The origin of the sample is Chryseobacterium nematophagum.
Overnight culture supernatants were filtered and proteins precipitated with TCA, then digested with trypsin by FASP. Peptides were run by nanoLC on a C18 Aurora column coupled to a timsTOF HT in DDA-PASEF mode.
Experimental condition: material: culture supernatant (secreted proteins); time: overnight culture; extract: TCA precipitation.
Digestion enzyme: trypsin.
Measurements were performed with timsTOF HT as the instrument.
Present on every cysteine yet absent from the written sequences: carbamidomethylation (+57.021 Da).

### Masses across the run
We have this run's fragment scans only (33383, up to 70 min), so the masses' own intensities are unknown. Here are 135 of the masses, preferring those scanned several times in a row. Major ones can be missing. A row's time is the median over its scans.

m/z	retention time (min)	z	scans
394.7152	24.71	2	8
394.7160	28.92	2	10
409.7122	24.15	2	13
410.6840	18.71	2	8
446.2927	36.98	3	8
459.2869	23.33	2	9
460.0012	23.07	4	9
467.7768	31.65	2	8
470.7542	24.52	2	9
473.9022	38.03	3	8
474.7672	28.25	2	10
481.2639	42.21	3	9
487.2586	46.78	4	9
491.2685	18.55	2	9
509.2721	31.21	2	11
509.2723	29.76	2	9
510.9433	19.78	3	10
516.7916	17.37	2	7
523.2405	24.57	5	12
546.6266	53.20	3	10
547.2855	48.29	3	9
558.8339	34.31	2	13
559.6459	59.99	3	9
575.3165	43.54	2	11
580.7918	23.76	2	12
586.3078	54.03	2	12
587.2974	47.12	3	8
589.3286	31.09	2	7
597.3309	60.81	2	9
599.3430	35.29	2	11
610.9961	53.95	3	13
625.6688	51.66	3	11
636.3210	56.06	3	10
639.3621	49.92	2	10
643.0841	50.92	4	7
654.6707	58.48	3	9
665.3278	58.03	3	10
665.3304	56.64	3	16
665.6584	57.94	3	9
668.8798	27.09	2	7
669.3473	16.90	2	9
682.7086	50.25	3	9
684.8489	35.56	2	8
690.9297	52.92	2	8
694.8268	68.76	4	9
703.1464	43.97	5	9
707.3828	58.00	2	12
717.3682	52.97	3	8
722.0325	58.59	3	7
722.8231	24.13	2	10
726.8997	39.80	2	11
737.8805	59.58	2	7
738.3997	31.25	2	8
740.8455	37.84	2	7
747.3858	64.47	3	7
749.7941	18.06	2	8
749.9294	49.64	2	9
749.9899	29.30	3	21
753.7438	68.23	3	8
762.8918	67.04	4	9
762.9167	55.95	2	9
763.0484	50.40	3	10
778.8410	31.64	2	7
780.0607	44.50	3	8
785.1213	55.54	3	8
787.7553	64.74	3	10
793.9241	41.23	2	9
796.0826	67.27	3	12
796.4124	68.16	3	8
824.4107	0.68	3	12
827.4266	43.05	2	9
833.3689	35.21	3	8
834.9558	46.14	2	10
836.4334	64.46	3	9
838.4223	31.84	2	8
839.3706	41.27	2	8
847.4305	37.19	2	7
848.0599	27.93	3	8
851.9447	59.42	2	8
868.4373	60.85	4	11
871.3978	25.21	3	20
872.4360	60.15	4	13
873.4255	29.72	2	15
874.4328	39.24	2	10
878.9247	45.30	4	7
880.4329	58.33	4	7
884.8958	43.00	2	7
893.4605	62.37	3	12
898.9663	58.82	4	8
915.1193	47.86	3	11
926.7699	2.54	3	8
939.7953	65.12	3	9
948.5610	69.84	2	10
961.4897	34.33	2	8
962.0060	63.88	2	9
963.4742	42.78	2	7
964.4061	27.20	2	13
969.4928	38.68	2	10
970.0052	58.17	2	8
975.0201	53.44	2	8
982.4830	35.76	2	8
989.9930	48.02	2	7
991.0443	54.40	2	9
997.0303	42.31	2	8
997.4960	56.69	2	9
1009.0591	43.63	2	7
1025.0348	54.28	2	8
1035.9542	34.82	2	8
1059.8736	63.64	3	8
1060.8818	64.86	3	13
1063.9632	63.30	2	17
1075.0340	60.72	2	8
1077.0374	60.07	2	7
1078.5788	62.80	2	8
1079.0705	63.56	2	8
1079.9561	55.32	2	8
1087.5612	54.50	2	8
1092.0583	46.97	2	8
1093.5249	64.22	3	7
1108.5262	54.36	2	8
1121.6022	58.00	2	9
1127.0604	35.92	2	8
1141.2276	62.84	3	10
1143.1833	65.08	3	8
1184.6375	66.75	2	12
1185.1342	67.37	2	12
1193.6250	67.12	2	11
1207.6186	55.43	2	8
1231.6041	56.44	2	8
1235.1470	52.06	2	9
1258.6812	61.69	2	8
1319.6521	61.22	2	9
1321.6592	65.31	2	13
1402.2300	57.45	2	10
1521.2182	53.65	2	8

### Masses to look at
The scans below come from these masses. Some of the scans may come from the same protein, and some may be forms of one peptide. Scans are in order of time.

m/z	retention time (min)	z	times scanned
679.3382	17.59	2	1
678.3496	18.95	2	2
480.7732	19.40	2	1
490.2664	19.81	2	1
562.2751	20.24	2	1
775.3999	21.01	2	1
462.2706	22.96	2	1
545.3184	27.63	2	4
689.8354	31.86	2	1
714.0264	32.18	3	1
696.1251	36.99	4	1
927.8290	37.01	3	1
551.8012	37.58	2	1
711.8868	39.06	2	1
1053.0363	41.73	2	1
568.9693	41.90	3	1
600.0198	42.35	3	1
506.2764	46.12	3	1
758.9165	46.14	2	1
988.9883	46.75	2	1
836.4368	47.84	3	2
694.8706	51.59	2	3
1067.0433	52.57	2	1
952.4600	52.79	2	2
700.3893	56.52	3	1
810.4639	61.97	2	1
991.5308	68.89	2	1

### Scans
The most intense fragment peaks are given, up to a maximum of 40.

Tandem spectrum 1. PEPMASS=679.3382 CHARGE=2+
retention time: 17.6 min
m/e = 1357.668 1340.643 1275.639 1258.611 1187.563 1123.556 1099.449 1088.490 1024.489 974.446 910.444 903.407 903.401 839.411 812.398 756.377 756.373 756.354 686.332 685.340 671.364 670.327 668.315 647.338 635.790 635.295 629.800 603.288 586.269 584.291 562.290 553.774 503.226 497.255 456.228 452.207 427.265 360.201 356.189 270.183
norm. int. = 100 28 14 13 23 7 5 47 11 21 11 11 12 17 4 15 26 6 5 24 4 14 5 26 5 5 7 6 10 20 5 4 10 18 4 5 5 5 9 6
Rank 1: VAVNAM(ox)ATSHANR
Match confidence: 0.99
Alternative assignments: nothing close
Matched peaks: y3 (360.201), y4 (497.255), y5 (584.291), y6 (685.340), y7 (756.373), y8 (903.407), y8^2+ (452.207), y9 (974.446), y10 (1088.490), y11 (1187.563), y12 (1258.611), y12^2+ (629.800), b3 (270.183), y6-NH3 (668.315), y8-CH4SO (839.411), y9-CH4SO (910.444), y10-CH4SO (1024.489), y11-CH4SO (1123.556), precursor-CH4SO^2+ (647.338), precursor-H2O^2+ (670.327), precursor (1357.668)

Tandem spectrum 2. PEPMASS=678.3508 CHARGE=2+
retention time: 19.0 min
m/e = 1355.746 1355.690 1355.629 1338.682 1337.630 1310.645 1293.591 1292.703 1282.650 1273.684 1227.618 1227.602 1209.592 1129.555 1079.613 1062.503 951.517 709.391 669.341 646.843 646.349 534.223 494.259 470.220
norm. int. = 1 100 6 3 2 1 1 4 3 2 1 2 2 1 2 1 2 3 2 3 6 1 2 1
Rank 1: M(ox)EKEISKAEFK
Match confidence: 0.90
Alternative assignments: nothing close
Matched peaks: y4 (494.259), y6 (709.391), y8 (951.517), y9 (1079.613), b4 (534.223), b9 (1062.503), b10 (1209.592), precursor-CH4SO^2+ (646.349), precursor-H2O^2+ (669.341), precursor (1355.690)

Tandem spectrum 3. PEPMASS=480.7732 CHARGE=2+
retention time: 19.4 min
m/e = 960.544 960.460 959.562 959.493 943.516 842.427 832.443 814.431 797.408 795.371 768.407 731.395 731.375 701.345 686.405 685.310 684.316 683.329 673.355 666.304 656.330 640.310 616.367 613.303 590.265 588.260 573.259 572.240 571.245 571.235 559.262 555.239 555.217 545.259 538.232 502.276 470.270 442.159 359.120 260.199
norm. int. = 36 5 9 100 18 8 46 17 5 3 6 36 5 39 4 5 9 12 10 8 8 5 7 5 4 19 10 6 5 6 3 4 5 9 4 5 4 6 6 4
Rank 1: KTDENLIK
Match confidence: 0.99
Alternative assignments: nothing close
Matched peaks: y2 (260.199), y5 (616.367), y6 (731.395), y7 (832.443), b5 (588.260), b6 (701.345), b7 (814.431), b5-NH3 (571.235), b6-H2O (683.329), b6-NH3 (684.316), b7-NH3 (797.408), a6 (673.355), int(DEN) (359.120)

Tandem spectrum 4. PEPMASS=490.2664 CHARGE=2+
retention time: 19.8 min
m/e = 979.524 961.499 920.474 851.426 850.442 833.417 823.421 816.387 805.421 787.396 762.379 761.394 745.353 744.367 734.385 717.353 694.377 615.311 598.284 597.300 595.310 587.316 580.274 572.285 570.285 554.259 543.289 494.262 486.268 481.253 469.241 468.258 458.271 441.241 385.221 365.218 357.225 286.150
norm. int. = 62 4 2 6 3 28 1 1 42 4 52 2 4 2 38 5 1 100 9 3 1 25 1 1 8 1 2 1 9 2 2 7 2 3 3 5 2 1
Rank 1: none found

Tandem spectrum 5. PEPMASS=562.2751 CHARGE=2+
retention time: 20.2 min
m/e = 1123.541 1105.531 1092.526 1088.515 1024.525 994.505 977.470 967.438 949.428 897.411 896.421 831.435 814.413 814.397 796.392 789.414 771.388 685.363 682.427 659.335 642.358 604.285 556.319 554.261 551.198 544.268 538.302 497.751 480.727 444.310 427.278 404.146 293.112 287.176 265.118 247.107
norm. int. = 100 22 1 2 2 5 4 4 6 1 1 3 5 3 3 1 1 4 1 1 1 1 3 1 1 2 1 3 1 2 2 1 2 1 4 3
Rank 1: EYEEELRR
Match confidence: 0.99
Alternative assignments: nothing close
Matched peaks: y3 (444.310), y4^2+ (287.176), y6 (831.435), y7 (994.505), y7^2+ (497.751), b2 (293.112), b4 (551.198), b7 (949.428), y3-NH3 (427.278), y4-NH3 (556.319), y5-NH3 (685.363), y6-NH3 (814.413), y7-NH3 (977.470), b3-H2O (404.146), a2 (265.118), precursor (1123.541)

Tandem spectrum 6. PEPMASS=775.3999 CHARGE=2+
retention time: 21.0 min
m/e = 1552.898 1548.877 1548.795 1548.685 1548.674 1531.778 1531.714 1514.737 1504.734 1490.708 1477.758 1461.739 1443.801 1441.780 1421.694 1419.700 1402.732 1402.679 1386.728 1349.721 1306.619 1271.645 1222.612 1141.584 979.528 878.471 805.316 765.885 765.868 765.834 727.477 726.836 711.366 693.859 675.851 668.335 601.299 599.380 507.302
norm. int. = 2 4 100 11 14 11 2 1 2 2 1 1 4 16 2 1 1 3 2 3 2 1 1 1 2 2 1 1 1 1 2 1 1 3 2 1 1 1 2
Rank 1: AQKNETELEGFRK
Match confidence: 0.90
Alternative assignments: nothing close
Matched peaks: y4 (507.302), y7 (878.471), y8 (979.528), y10 (1222.612), y11^2+ (675.851), y12-NH3 (1461.739)

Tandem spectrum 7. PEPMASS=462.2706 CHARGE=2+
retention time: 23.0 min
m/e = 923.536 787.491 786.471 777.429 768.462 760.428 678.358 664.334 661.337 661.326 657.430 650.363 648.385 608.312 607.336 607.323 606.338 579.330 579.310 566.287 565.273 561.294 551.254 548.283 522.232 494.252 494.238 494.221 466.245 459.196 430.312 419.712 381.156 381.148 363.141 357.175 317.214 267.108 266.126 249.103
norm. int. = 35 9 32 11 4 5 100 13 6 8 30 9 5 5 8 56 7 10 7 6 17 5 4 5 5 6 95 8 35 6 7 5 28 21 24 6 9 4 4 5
Rank 1: HENLIAVK
Match confidence: 0.99
Alternative assignments: nothing close
Matched peaks: y3 (317.214), y6 (657.430), y7 (786.471), b2 (267.108), b3 (381.148), b4 (494.238), b5 (607.323), b6 (678.358), b7 (777.429), y7-H2O (768.462), b2-H2O (249.103), b3-H2O (363.141), b6-NH3 (661.326), a4 (466.245), a6 (650.363), precursor (923.536), int(ENL) (357.175)

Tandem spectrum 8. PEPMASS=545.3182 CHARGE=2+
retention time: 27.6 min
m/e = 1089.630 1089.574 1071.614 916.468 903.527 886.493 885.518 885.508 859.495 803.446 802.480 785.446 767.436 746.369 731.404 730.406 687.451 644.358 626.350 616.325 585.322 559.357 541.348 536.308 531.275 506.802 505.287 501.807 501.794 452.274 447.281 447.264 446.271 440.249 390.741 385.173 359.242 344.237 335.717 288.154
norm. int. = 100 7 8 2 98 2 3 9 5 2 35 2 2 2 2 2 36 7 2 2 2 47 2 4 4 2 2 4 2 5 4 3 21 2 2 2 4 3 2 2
Rank 1: SVTDKLSAIR
Match confidence: 0.99
Alternative assignments: nothing close
Matched peaks: y3 (359.242), y4 (446.271), y5 (559.357), y6 (687.451), y7 (802.480), y8 (903.527), y8^2+ (452.274), y9^2+ (501.807), b3 (288.154), b5 (531.275), b6 (644.358), b7 (731.404), y5-H2O (541.348), y6-NH3^2+ (335.717), y7-NH3 (785.446), y8-H2O (885.518), y8-NH3 (886.493), b4-H2O (385.173), b6-H2O (626.350), precursor-H2O^2+ (536.308), precursor (1089.630)

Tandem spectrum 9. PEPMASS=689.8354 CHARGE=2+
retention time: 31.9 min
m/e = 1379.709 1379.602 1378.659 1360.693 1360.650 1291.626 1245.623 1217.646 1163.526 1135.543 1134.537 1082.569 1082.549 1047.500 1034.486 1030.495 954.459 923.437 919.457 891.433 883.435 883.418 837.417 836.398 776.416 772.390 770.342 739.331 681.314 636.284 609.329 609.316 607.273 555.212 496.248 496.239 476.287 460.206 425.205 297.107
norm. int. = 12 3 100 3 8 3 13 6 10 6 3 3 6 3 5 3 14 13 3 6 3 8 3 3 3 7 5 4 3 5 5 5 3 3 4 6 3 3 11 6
Rank 1: SKEDFYLAKYN(deam)
Match confidence: 0.99
Alternative assignments: nothing close
Matched peaks: y2 (297.107), y3 (425.205), y4 (496.239), y5 (609.329), y6 (772.390), y7 (919.457), y8 (1034.486), y9 (1163.526), y10 (1291.626), b4 (460.206), b5 (607.273), b6 (770.342), b7 (883.418), b8 (954.459), b9 (1082.549), b10 (1245.623), precursor-NH3^2+ (681.314), precursor (1378.659), int(YLAK) (476.287), int(EDFY) (555.212)

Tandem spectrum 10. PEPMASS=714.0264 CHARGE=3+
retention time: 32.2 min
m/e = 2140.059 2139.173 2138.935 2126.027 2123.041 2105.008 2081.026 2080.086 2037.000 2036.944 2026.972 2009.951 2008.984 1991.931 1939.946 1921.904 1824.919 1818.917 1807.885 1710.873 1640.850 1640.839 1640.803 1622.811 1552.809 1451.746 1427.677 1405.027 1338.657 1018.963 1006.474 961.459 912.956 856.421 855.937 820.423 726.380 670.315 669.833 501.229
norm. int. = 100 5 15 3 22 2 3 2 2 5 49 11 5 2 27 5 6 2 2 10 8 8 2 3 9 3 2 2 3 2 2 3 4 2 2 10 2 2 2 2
Rank 1: ISDNASTLSKEYEEELRR
Match confidence: 0.90
Alternative assignments: nothing close
Matched peaks: y10 (1338.657), y10^2+ (669.833), y11 (1451.746), y11^2+ (726.380), y12 (1552.809), y13^2+ (820.423), y14 (1710.873), y14^2+ (855.937), y15 (1824.919), y15^2+ (912.956), y16 (1939.946), y17 (2026.972), b5 (501.229), y13-NH3 (1622.811), y15-NH3 (1807.885), y16-H2O (1921.904), y16-H2O^2+ (961.459), y17-H2O (2008.984), y17-NH3 (2009.951), precursor (2140.059)

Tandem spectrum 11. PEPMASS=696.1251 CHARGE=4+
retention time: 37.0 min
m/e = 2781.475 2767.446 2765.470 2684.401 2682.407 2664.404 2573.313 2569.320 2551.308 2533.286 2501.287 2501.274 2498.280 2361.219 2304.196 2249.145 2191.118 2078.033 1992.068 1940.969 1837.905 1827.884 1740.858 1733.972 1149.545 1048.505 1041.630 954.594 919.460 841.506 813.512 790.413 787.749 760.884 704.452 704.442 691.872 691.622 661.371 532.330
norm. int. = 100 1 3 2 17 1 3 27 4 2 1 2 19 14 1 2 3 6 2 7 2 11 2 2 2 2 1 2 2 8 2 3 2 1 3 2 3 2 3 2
Rank 1: VLAHGILHLSGYKDKTEEEELIMR
Match confidence: 0.99
Alternative assignments: nothing close
Matched peaks: y4 (532.330), y5 (661.371), y6 (790.413), y7 (919.460), y8 (1048.505), y9 (1149.545), y12^2+ (760.884), y14 (1740.858), y15 (1827.884), y16 (1940.969), y17 (2078.033), y18 (2191.118), y19 (2304.196), y20 (2361.219), y20^3+ (787.749), y21 (2498.280), y22 (2569.320), y23 (2682.407), b7 (704.442), b8 (841.506), b9 (954.594), b10 (1041.630), b16 (1733.972), b18 (1992.068), y22-H2O (2551.308), y23-H2O (2664.404), a8 (813.512), precursor-H2O^4+ (691.622), precursor-NH3^4+ (691.872), precursor (2781.475)

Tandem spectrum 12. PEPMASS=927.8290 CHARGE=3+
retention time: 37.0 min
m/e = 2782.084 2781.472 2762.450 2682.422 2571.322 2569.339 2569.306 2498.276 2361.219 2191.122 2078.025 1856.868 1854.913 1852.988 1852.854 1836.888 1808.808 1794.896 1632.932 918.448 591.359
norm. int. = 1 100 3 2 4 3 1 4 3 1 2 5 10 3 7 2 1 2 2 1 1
The same neutral mass as scan 11, at another charge and at about the same time. Recurring here: scan 11's y17, y18, y20, y21, y22 and y23.
Rank 1: VLAHGILHLSGYKDKTEEEELIMR
Match confidence: 0.90
Alternative assignments: nothing close
Matched peaks: y17 (2078.025), y18 (2191.122), y20 (2361.219), y21 (2498.276), y22 (2569.306), y23 (2682.422), b6 (591.359), b15 (1632.932), precursor (2781.472)

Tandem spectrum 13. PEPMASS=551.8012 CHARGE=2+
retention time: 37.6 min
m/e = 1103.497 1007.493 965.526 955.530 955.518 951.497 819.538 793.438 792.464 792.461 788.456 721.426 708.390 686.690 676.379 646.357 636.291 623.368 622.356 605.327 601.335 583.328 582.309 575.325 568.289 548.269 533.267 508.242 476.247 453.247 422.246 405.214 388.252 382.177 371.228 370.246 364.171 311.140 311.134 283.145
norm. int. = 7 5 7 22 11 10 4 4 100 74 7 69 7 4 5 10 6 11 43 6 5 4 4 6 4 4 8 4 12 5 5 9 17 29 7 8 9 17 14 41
Rank 1: FYAVAYQLK
Match confidence: 0.99
Alternative assignments: nothing close
Matched peaks: y3 (388.252), y5 (622.356), y6 (721.426), y7 (792.461), y8 (955.530), b2 (311.140), b3 (382.177), y3-H2O (370.246), y3-NH3 (371.228), y5-NH3 (605.327), a2 (283.145), int(YQL) (405.214)

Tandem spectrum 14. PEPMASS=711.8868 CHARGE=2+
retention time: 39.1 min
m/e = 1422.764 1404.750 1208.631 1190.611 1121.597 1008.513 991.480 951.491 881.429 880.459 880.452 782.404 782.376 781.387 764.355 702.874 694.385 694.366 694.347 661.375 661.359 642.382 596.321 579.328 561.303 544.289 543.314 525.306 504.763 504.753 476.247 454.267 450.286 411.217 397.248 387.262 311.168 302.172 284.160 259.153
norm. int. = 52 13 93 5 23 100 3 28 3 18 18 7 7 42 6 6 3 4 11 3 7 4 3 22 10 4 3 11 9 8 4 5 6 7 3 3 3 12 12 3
Rank 1: TLSLGAVSDEFKR
Match confidence: 0.99
Alternative assignments: nothing close
Matched peaks: y3 (450.286), y4 (579.328), y5 (694.347), y6 (781.387), y7 (880.452), y8 (951.491), y8^2+ (476.247), y9 (1008.513), y9^2+ (504.763), y10 (1121.597), y10^2+ (561.303), y11 (1208.631), y12^2+ (661.359), b3 (302.172), b6 (543.314), b7 (642.382), y6-NH3 (764.355), y9-NH3 (991.480), y11-H2O (1190.611), b3-H2O (284.160), b4-H2O (397.248), b5-H2O (454.267), b6-H2O (525.306), precursor-H2O^2+ (702.874), precursor (1422.764)

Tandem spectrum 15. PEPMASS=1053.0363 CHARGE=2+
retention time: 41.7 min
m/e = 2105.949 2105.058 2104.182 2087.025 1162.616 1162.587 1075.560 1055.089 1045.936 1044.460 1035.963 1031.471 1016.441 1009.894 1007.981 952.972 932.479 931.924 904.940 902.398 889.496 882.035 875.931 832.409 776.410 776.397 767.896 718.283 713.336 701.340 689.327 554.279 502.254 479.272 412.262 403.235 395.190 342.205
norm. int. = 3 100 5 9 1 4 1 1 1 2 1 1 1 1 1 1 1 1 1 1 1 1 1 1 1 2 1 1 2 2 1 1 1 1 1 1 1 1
Rank 1: EILSEEEISWLNSYHKK
Match confidence: 0.90
Alternative assignments: nothing close
Matched peaks: y3 (412.262), y6 (776.410), y7 (889.496), y8 (1075.560), y9 (1162.587), b6 (701.340), b5-H2O (554.279), precursor (2105.058)

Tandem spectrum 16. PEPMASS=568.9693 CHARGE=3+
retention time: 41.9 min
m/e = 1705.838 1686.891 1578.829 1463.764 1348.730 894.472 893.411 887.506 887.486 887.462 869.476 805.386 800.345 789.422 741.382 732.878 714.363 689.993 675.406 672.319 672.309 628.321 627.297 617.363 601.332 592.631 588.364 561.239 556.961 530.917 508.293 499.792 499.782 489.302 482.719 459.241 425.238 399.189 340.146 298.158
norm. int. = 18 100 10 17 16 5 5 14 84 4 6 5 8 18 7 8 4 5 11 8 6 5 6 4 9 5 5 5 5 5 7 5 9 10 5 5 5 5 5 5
Rank 1: none found

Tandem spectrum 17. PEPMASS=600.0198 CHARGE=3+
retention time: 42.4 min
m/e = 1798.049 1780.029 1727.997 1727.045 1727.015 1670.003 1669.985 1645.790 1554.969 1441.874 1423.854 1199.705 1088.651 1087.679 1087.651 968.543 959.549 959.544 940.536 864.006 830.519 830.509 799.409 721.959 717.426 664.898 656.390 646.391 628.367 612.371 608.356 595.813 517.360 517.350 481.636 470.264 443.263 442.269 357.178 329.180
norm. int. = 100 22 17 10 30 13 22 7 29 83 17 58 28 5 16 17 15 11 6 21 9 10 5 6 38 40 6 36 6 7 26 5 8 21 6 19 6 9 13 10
Rank 1: AGDLLIQKELAETLKR
Match confidence: 0.99
Alternative assignments: nothing close
Matched peaks: y4 (517.350), y5 (646.391), y6 (717.426), y7 (830.509), y8 (959.549), y9 (1087.651), y10^2+ (608.356), y11^2+ (664.898), y12 (1441.874), y13 (1554.969), y14 (1669.985), y15 (1727.015), y15^2+ (864.006), b4 (357.178), b5 (470.264), b9 (968.543), y11-NH3^2+ (656.390), y12-H2O (1423.854), a4 (329.180), a5 (442.269), precursor (1798.049)

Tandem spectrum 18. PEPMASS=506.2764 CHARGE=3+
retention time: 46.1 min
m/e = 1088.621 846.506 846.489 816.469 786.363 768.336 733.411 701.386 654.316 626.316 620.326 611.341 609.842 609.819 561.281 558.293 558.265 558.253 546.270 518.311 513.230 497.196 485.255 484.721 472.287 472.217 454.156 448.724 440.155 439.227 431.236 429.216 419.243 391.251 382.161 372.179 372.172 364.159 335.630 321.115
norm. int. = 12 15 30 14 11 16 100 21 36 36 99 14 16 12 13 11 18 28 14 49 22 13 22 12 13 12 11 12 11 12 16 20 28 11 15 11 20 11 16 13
Rank 1: WLEEIILSEEKK
Match confidence: 0.90
Alternative assignments: nothing close
Matched peaks: y5 (620.326), y6 (733.411), y7 (846.489), y9 (1088.621), b3 (429.216), b4 (558.253), int(LEE) (372.179)

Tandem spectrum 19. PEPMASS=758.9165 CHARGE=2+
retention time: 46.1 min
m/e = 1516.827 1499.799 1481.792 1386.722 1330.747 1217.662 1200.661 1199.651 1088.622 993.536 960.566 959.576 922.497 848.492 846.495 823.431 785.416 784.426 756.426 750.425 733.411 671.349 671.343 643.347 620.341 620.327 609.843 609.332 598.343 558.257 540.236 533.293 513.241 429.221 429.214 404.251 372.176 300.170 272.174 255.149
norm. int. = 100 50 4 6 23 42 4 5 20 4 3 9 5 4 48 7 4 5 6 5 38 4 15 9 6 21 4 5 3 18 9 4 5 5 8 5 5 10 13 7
Same neutral mass as scan 18, at another charge and at about the same time. Recurring here: scan 18's b3, b4, y5, y6, y7 and y9.
Rank 1: WLEEIILSEEKK
Match confidence: 0.99
Alternative assignments: nothing close
Matched peaks: y3 (404.251), y4 (533.293), y5 (620.327), y6 (733.411), y7 (846.495), y8 (959.576), y9 (1088.622), y10 (1217.662), y10^2+ (609.332), y11 (1330.747), b2 (300.170), b3 (429.214), b4 (558.257), b5 (671.343), b6 (784.426), y10-H2O (1199.651), a2 (272.174), a5 (643.347), a6 (756.426), precursor (1516.827), int(LEE) (372.176), y10-H2O isotope (1200.661)

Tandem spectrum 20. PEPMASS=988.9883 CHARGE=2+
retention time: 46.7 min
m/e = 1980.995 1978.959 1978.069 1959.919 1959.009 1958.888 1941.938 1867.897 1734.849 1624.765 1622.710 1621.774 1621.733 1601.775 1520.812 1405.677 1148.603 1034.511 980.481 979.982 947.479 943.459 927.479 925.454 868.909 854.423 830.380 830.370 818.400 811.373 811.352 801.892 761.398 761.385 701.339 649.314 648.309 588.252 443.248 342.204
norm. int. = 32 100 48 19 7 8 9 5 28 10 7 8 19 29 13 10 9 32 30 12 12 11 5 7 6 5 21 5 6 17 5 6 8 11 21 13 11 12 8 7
Against scan 15, the neutral mass is about 128.10 Da lighter. The peaks in common include scan 15's b6. Moved by the same mass: that scan's y6 to 648.309 (y5 here), y7 to 761.398 (y6 here), y8 to 947.479 (y7 here), y9 to 1034.511 (y8 here).
Rank 1: EILSEEEISWLNSYHK
Match confidence: 0.99
Alternative assignments: nothing close
Matched peaks: y5 (648.309), y6 (761.398), y7 (947.479), y8 (1034.511), y11 (1405.677), y13 (1621.733), y13^2+ (811.373), y14 (1734.849), b4 (443.248), b6 (701.339), b7 (830.380), b8 (943.459), b8-H2O (925.454), precursor-H2O^2+ (979.982), precursor-NH3^2+ (980.481)

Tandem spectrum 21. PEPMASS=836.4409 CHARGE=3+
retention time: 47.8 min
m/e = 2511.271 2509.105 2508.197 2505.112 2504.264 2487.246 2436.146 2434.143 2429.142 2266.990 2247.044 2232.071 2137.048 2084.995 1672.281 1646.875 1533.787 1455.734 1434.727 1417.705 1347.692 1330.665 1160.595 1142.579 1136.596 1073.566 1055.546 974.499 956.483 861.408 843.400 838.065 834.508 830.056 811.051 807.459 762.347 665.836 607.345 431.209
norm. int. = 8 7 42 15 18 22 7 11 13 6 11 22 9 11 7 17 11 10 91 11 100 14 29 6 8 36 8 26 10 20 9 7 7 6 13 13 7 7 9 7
Rank 1: EFKNENVLVSPNSNQSIFEALK
Match confidence: 0.90
Alternative assignments: nothing close
Matched peaks: y5 (607.345), y7 (807.459), y10 (1136.596), y12 (1347.692), y13 (1434.727), y14 (1533.787), y15 (1646.875), b6 (762.347), b7 (861.408), b7^2+ (431.209), b8 (974.499), b9 (1073.566), b10 (1160.595), y12-NH3 (1330.665), y12-NH3^2+ (665.836), y13-NH3 (1417.705), b7-H2O (843.400), b8-H2O (956.483), b9-H2O (1055.546), b10-H2O (1142.579)

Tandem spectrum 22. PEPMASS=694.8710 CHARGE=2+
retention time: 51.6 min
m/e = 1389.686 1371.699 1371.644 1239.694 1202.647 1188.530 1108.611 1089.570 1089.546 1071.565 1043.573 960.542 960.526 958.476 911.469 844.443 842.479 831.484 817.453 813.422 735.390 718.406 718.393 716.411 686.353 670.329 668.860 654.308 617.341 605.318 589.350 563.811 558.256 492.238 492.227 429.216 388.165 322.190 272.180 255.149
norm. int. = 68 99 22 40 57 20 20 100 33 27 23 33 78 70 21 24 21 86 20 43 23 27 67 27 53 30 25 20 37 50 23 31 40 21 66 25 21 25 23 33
Against scan 18, the neutral mass is about 128.08 Da lighter. The peaks in common include scan 18's b3 and b4. Moved by the same mass: that scan's y6 to 605.318 (y5 here), y7 to 718.393 (y6 here), y9 to 960.526 (y8 here).
Rank 1: WLEEIILSEEK
Match confidence: 0.99
Alternative assignments: nothing close
Matched peaks: y4 (492.227), y5 (605.318), y6 (718.393), y7 (831.484), y8 (960.526), y9 (1089.570), y10 (1202.647), b3 (429.216), b4 (558.256), y3-NH3 (388.165), y9-H2O (1071.565), a2 (272.180), precursor-NH3^2+ (686.353)

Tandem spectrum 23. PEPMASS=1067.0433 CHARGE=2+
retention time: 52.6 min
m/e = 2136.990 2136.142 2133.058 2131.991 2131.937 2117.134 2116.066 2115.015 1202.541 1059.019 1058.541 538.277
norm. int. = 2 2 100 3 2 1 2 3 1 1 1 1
Rank 1: KLGEINYIFCDDEYLLK
Match confidence: 0.60
Alternative assignments: nothing close
Matched peaks: y9 (1202.541), precursor (2133.058)

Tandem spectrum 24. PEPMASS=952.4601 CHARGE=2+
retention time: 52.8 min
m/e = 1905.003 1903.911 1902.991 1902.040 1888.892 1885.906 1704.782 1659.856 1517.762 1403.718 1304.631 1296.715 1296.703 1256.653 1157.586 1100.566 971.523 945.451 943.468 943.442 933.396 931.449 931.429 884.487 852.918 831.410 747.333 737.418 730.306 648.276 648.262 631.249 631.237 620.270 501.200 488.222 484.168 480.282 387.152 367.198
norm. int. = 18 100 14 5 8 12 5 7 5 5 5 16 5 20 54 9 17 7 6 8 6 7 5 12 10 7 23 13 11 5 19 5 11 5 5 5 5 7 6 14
Rank 1: AEGENFVGESFGSIIGYK
Match confidence: 0.99
Alternative assignments: nothing close
Matched peaks: y3 (367.198), y4 (480.282), y7 (737.418), y8 (884.487), y9 (971.523), y10 (1100.566), y11 (1157.586), y12 (1256.653), y13 (1403.718), y14 (1517.762), b4 (387.152), b5 (501.200), b6 (648.262), b7 (747.333), b9 (933.396), b5-NH3 (484.168), b6-NH3 (631.237), b7-NH3 (730.306), a6 (620.270), precursor (1903.911)

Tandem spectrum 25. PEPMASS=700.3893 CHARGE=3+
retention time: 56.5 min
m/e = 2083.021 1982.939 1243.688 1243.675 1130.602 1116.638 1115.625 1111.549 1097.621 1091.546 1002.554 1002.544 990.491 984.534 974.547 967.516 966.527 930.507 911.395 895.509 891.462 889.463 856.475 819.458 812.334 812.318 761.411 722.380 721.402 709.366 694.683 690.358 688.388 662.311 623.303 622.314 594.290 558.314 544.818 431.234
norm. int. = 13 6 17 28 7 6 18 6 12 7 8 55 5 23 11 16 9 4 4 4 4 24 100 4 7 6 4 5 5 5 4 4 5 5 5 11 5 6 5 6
Rank 1: YGKLPMAQLIQPAIDLAEK
Match confidence: 0.90
Alternative assignments: nothing close
Matched peaks: y6 (688.388), y8 (856.475), y9 (984.534), y10 (1097.621), y15^2+ (819.458), b6 (690.358), b7 (761.411), b8 (889.463), b9 (1002.544), b10 (1115.625), b10^2+ (558.314), b11 (1243.688), y9-H2O (966.527), y9-NH3 (967.516), a9 (974.547)

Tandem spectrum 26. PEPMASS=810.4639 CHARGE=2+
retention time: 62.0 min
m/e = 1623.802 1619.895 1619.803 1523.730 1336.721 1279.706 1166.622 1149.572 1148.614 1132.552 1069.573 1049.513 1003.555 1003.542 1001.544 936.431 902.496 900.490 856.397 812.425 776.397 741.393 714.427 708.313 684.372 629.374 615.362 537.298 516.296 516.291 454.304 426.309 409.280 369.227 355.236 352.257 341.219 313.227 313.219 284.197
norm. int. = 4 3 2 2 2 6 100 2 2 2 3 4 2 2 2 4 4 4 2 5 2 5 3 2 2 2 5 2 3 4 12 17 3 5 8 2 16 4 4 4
Rank 1: LAVGIPGSIAGFFATAK
Match confidence: 0.99
Alternative assignments: nothing close
Matched peaks: y5 (537.298), y6 (684.372), y7 (741.393), y8 (812.425), y11 (1069.573), y12 (1166.622), y13 (1279.706), y14 (1336.721), b3 (284.197), b4 (341.219), b5 (454.304), y12-H2O (1148.614), a5 (426.309)

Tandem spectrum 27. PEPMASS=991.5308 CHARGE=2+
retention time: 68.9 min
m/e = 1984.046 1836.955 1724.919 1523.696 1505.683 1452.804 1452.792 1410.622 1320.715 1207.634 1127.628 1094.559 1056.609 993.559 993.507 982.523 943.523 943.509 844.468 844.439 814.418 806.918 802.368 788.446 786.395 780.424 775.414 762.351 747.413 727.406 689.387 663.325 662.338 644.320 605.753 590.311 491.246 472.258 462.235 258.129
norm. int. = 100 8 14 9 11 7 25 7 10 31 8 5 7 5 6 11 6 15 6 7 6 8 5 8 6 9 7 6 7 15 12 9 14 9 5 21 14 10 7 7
Rank 1: AWLSGFLGSAGFVVVTQDK
Match confidence: 0.90
Alternative assignments: nothing close
Matched peaks: y4 (491.246), y5 (590.311), y6 (689.387), y7 (788.446), y12 (1207.634), y13 (1320.715), y17 (1724.919), b2 (258.129), b6 (662.338), b7 (775.414), b6-H2O (644.320), b8-H2O (814.418), precursor-H2O^2+ (982.523)

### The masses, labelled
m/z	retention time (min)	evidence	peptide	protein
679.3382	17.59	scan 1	VAVNAM(ox)ATSHANR	Aminopeptidase P family protein (A0A3M7LA11)
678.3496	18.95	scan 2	M(ox)EKEISKAEFK	NHLP leader peptide family natural product (A0A3M7L8S7)
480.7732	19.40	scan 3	KTDENLIK	SufE family protein (A0A3M7LFK7)
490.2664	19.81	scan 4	unknown	-
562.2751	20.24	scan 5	EYEEELRR	ybeY
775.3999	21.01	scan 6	AQKNETELEGFRK	Aminopeptidase P family protein (A0A3M7LA11)
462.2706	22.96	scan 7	HENLIAVK	Aminopeptidase P family protein (A0A3M7LA11)
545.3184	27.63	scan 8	SVTDKLSAIR	Aminopeptidase P family protein (A0A3M7LA11)
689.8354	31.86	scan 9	SKEDFYLAKYN(deam)	ybeY
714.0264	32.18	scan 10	ISDNASTLSKEYEEELRR	ybeY
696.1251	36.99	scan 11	VLAHGILHLSGYKDKTEEEELIMR	ybeY
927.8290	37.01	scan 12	VLAHGILHLSGYKDKTEEEELIMR	ybeY
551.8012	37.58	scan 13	FYAVAYQLK	SufE family protein (A0A3M7LFK7)
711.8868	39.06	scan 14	TLSLGAVSDEFKR	Aminopeptidase P family protein (A0A3M7LA11)
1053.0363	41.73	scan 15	EILSEEEISWLNSYHKK	Aminopeptidase P family protein (A0A3M7LA11)
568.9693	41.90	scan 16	unknown	-
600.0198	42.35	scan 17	AGDLLIQKELAETLKR	ggt
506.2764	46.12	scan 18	WLEEIILSEEKK	ybeY
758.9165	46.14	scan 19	WLEEIILSEEKK	ybeY
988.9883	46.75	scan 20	EILSEEEISWLNSYHK	Aminopeptidase P family protein (A0A3M7LA11)
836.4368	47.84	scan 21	EFKNENVLVSPNSNQSIFEALK	Aminopeptidase P family protein (A0A3M7LA11)
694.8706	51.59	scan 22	WLEEIILSEEK	ybeY
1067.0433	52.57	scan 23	KLGEINYIFCDDEYLLK (uncertain)	ybeY, if the peptide is right
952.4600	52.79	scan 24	AEGENFVGESFGSIIGYK	Aminopeptidase P family protein (A0A3M7LA11)
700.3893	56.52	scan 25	YGKLPMAQLIQPAIDLAEK	ggt
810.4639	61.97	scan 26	LAVGIPGSIAGFFATAK	ggt
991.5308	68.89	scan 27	AWLSGFLGSAGFVVVTQDK	Aminopeptidase P family protein (A0A3M7LA11)

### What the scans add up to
- Scans 1, 6, 7, 8, 14, 15, 20, 21, 24 and 27: 10 peptides of Aminopeptidase P family protein (D1632_08100, A0A3M7LA11). These scans cover residues 43-61, 110-122, 168-177, 260-281, 298-310, 349-366, 408-420, 513-520 and 549-565 of its 589 residues.
- Scans 3 and 13: 2 peptides of SufE family protein (D1632_02360, A0A3M7LFK7). These scans cover residues 42-49 and 130-138 of its 139 residues.
- Scans 5, 9, 10, 11, 12, 18, 19 and 22: 6 peptides of Endoribonuclease YbeY (ybeY, A0A3M7LFG7). These scans cover residues 20-31 and 83-135 of its 135 residues. Scan 23 may belong here too.
- Scans 17, 25 and 26: 3 peptides of Glutathione hydrolase proenzyme (ggt, A0A3M7LB08). These scans cover residues 129-164 and 201-216 of its 562 residues.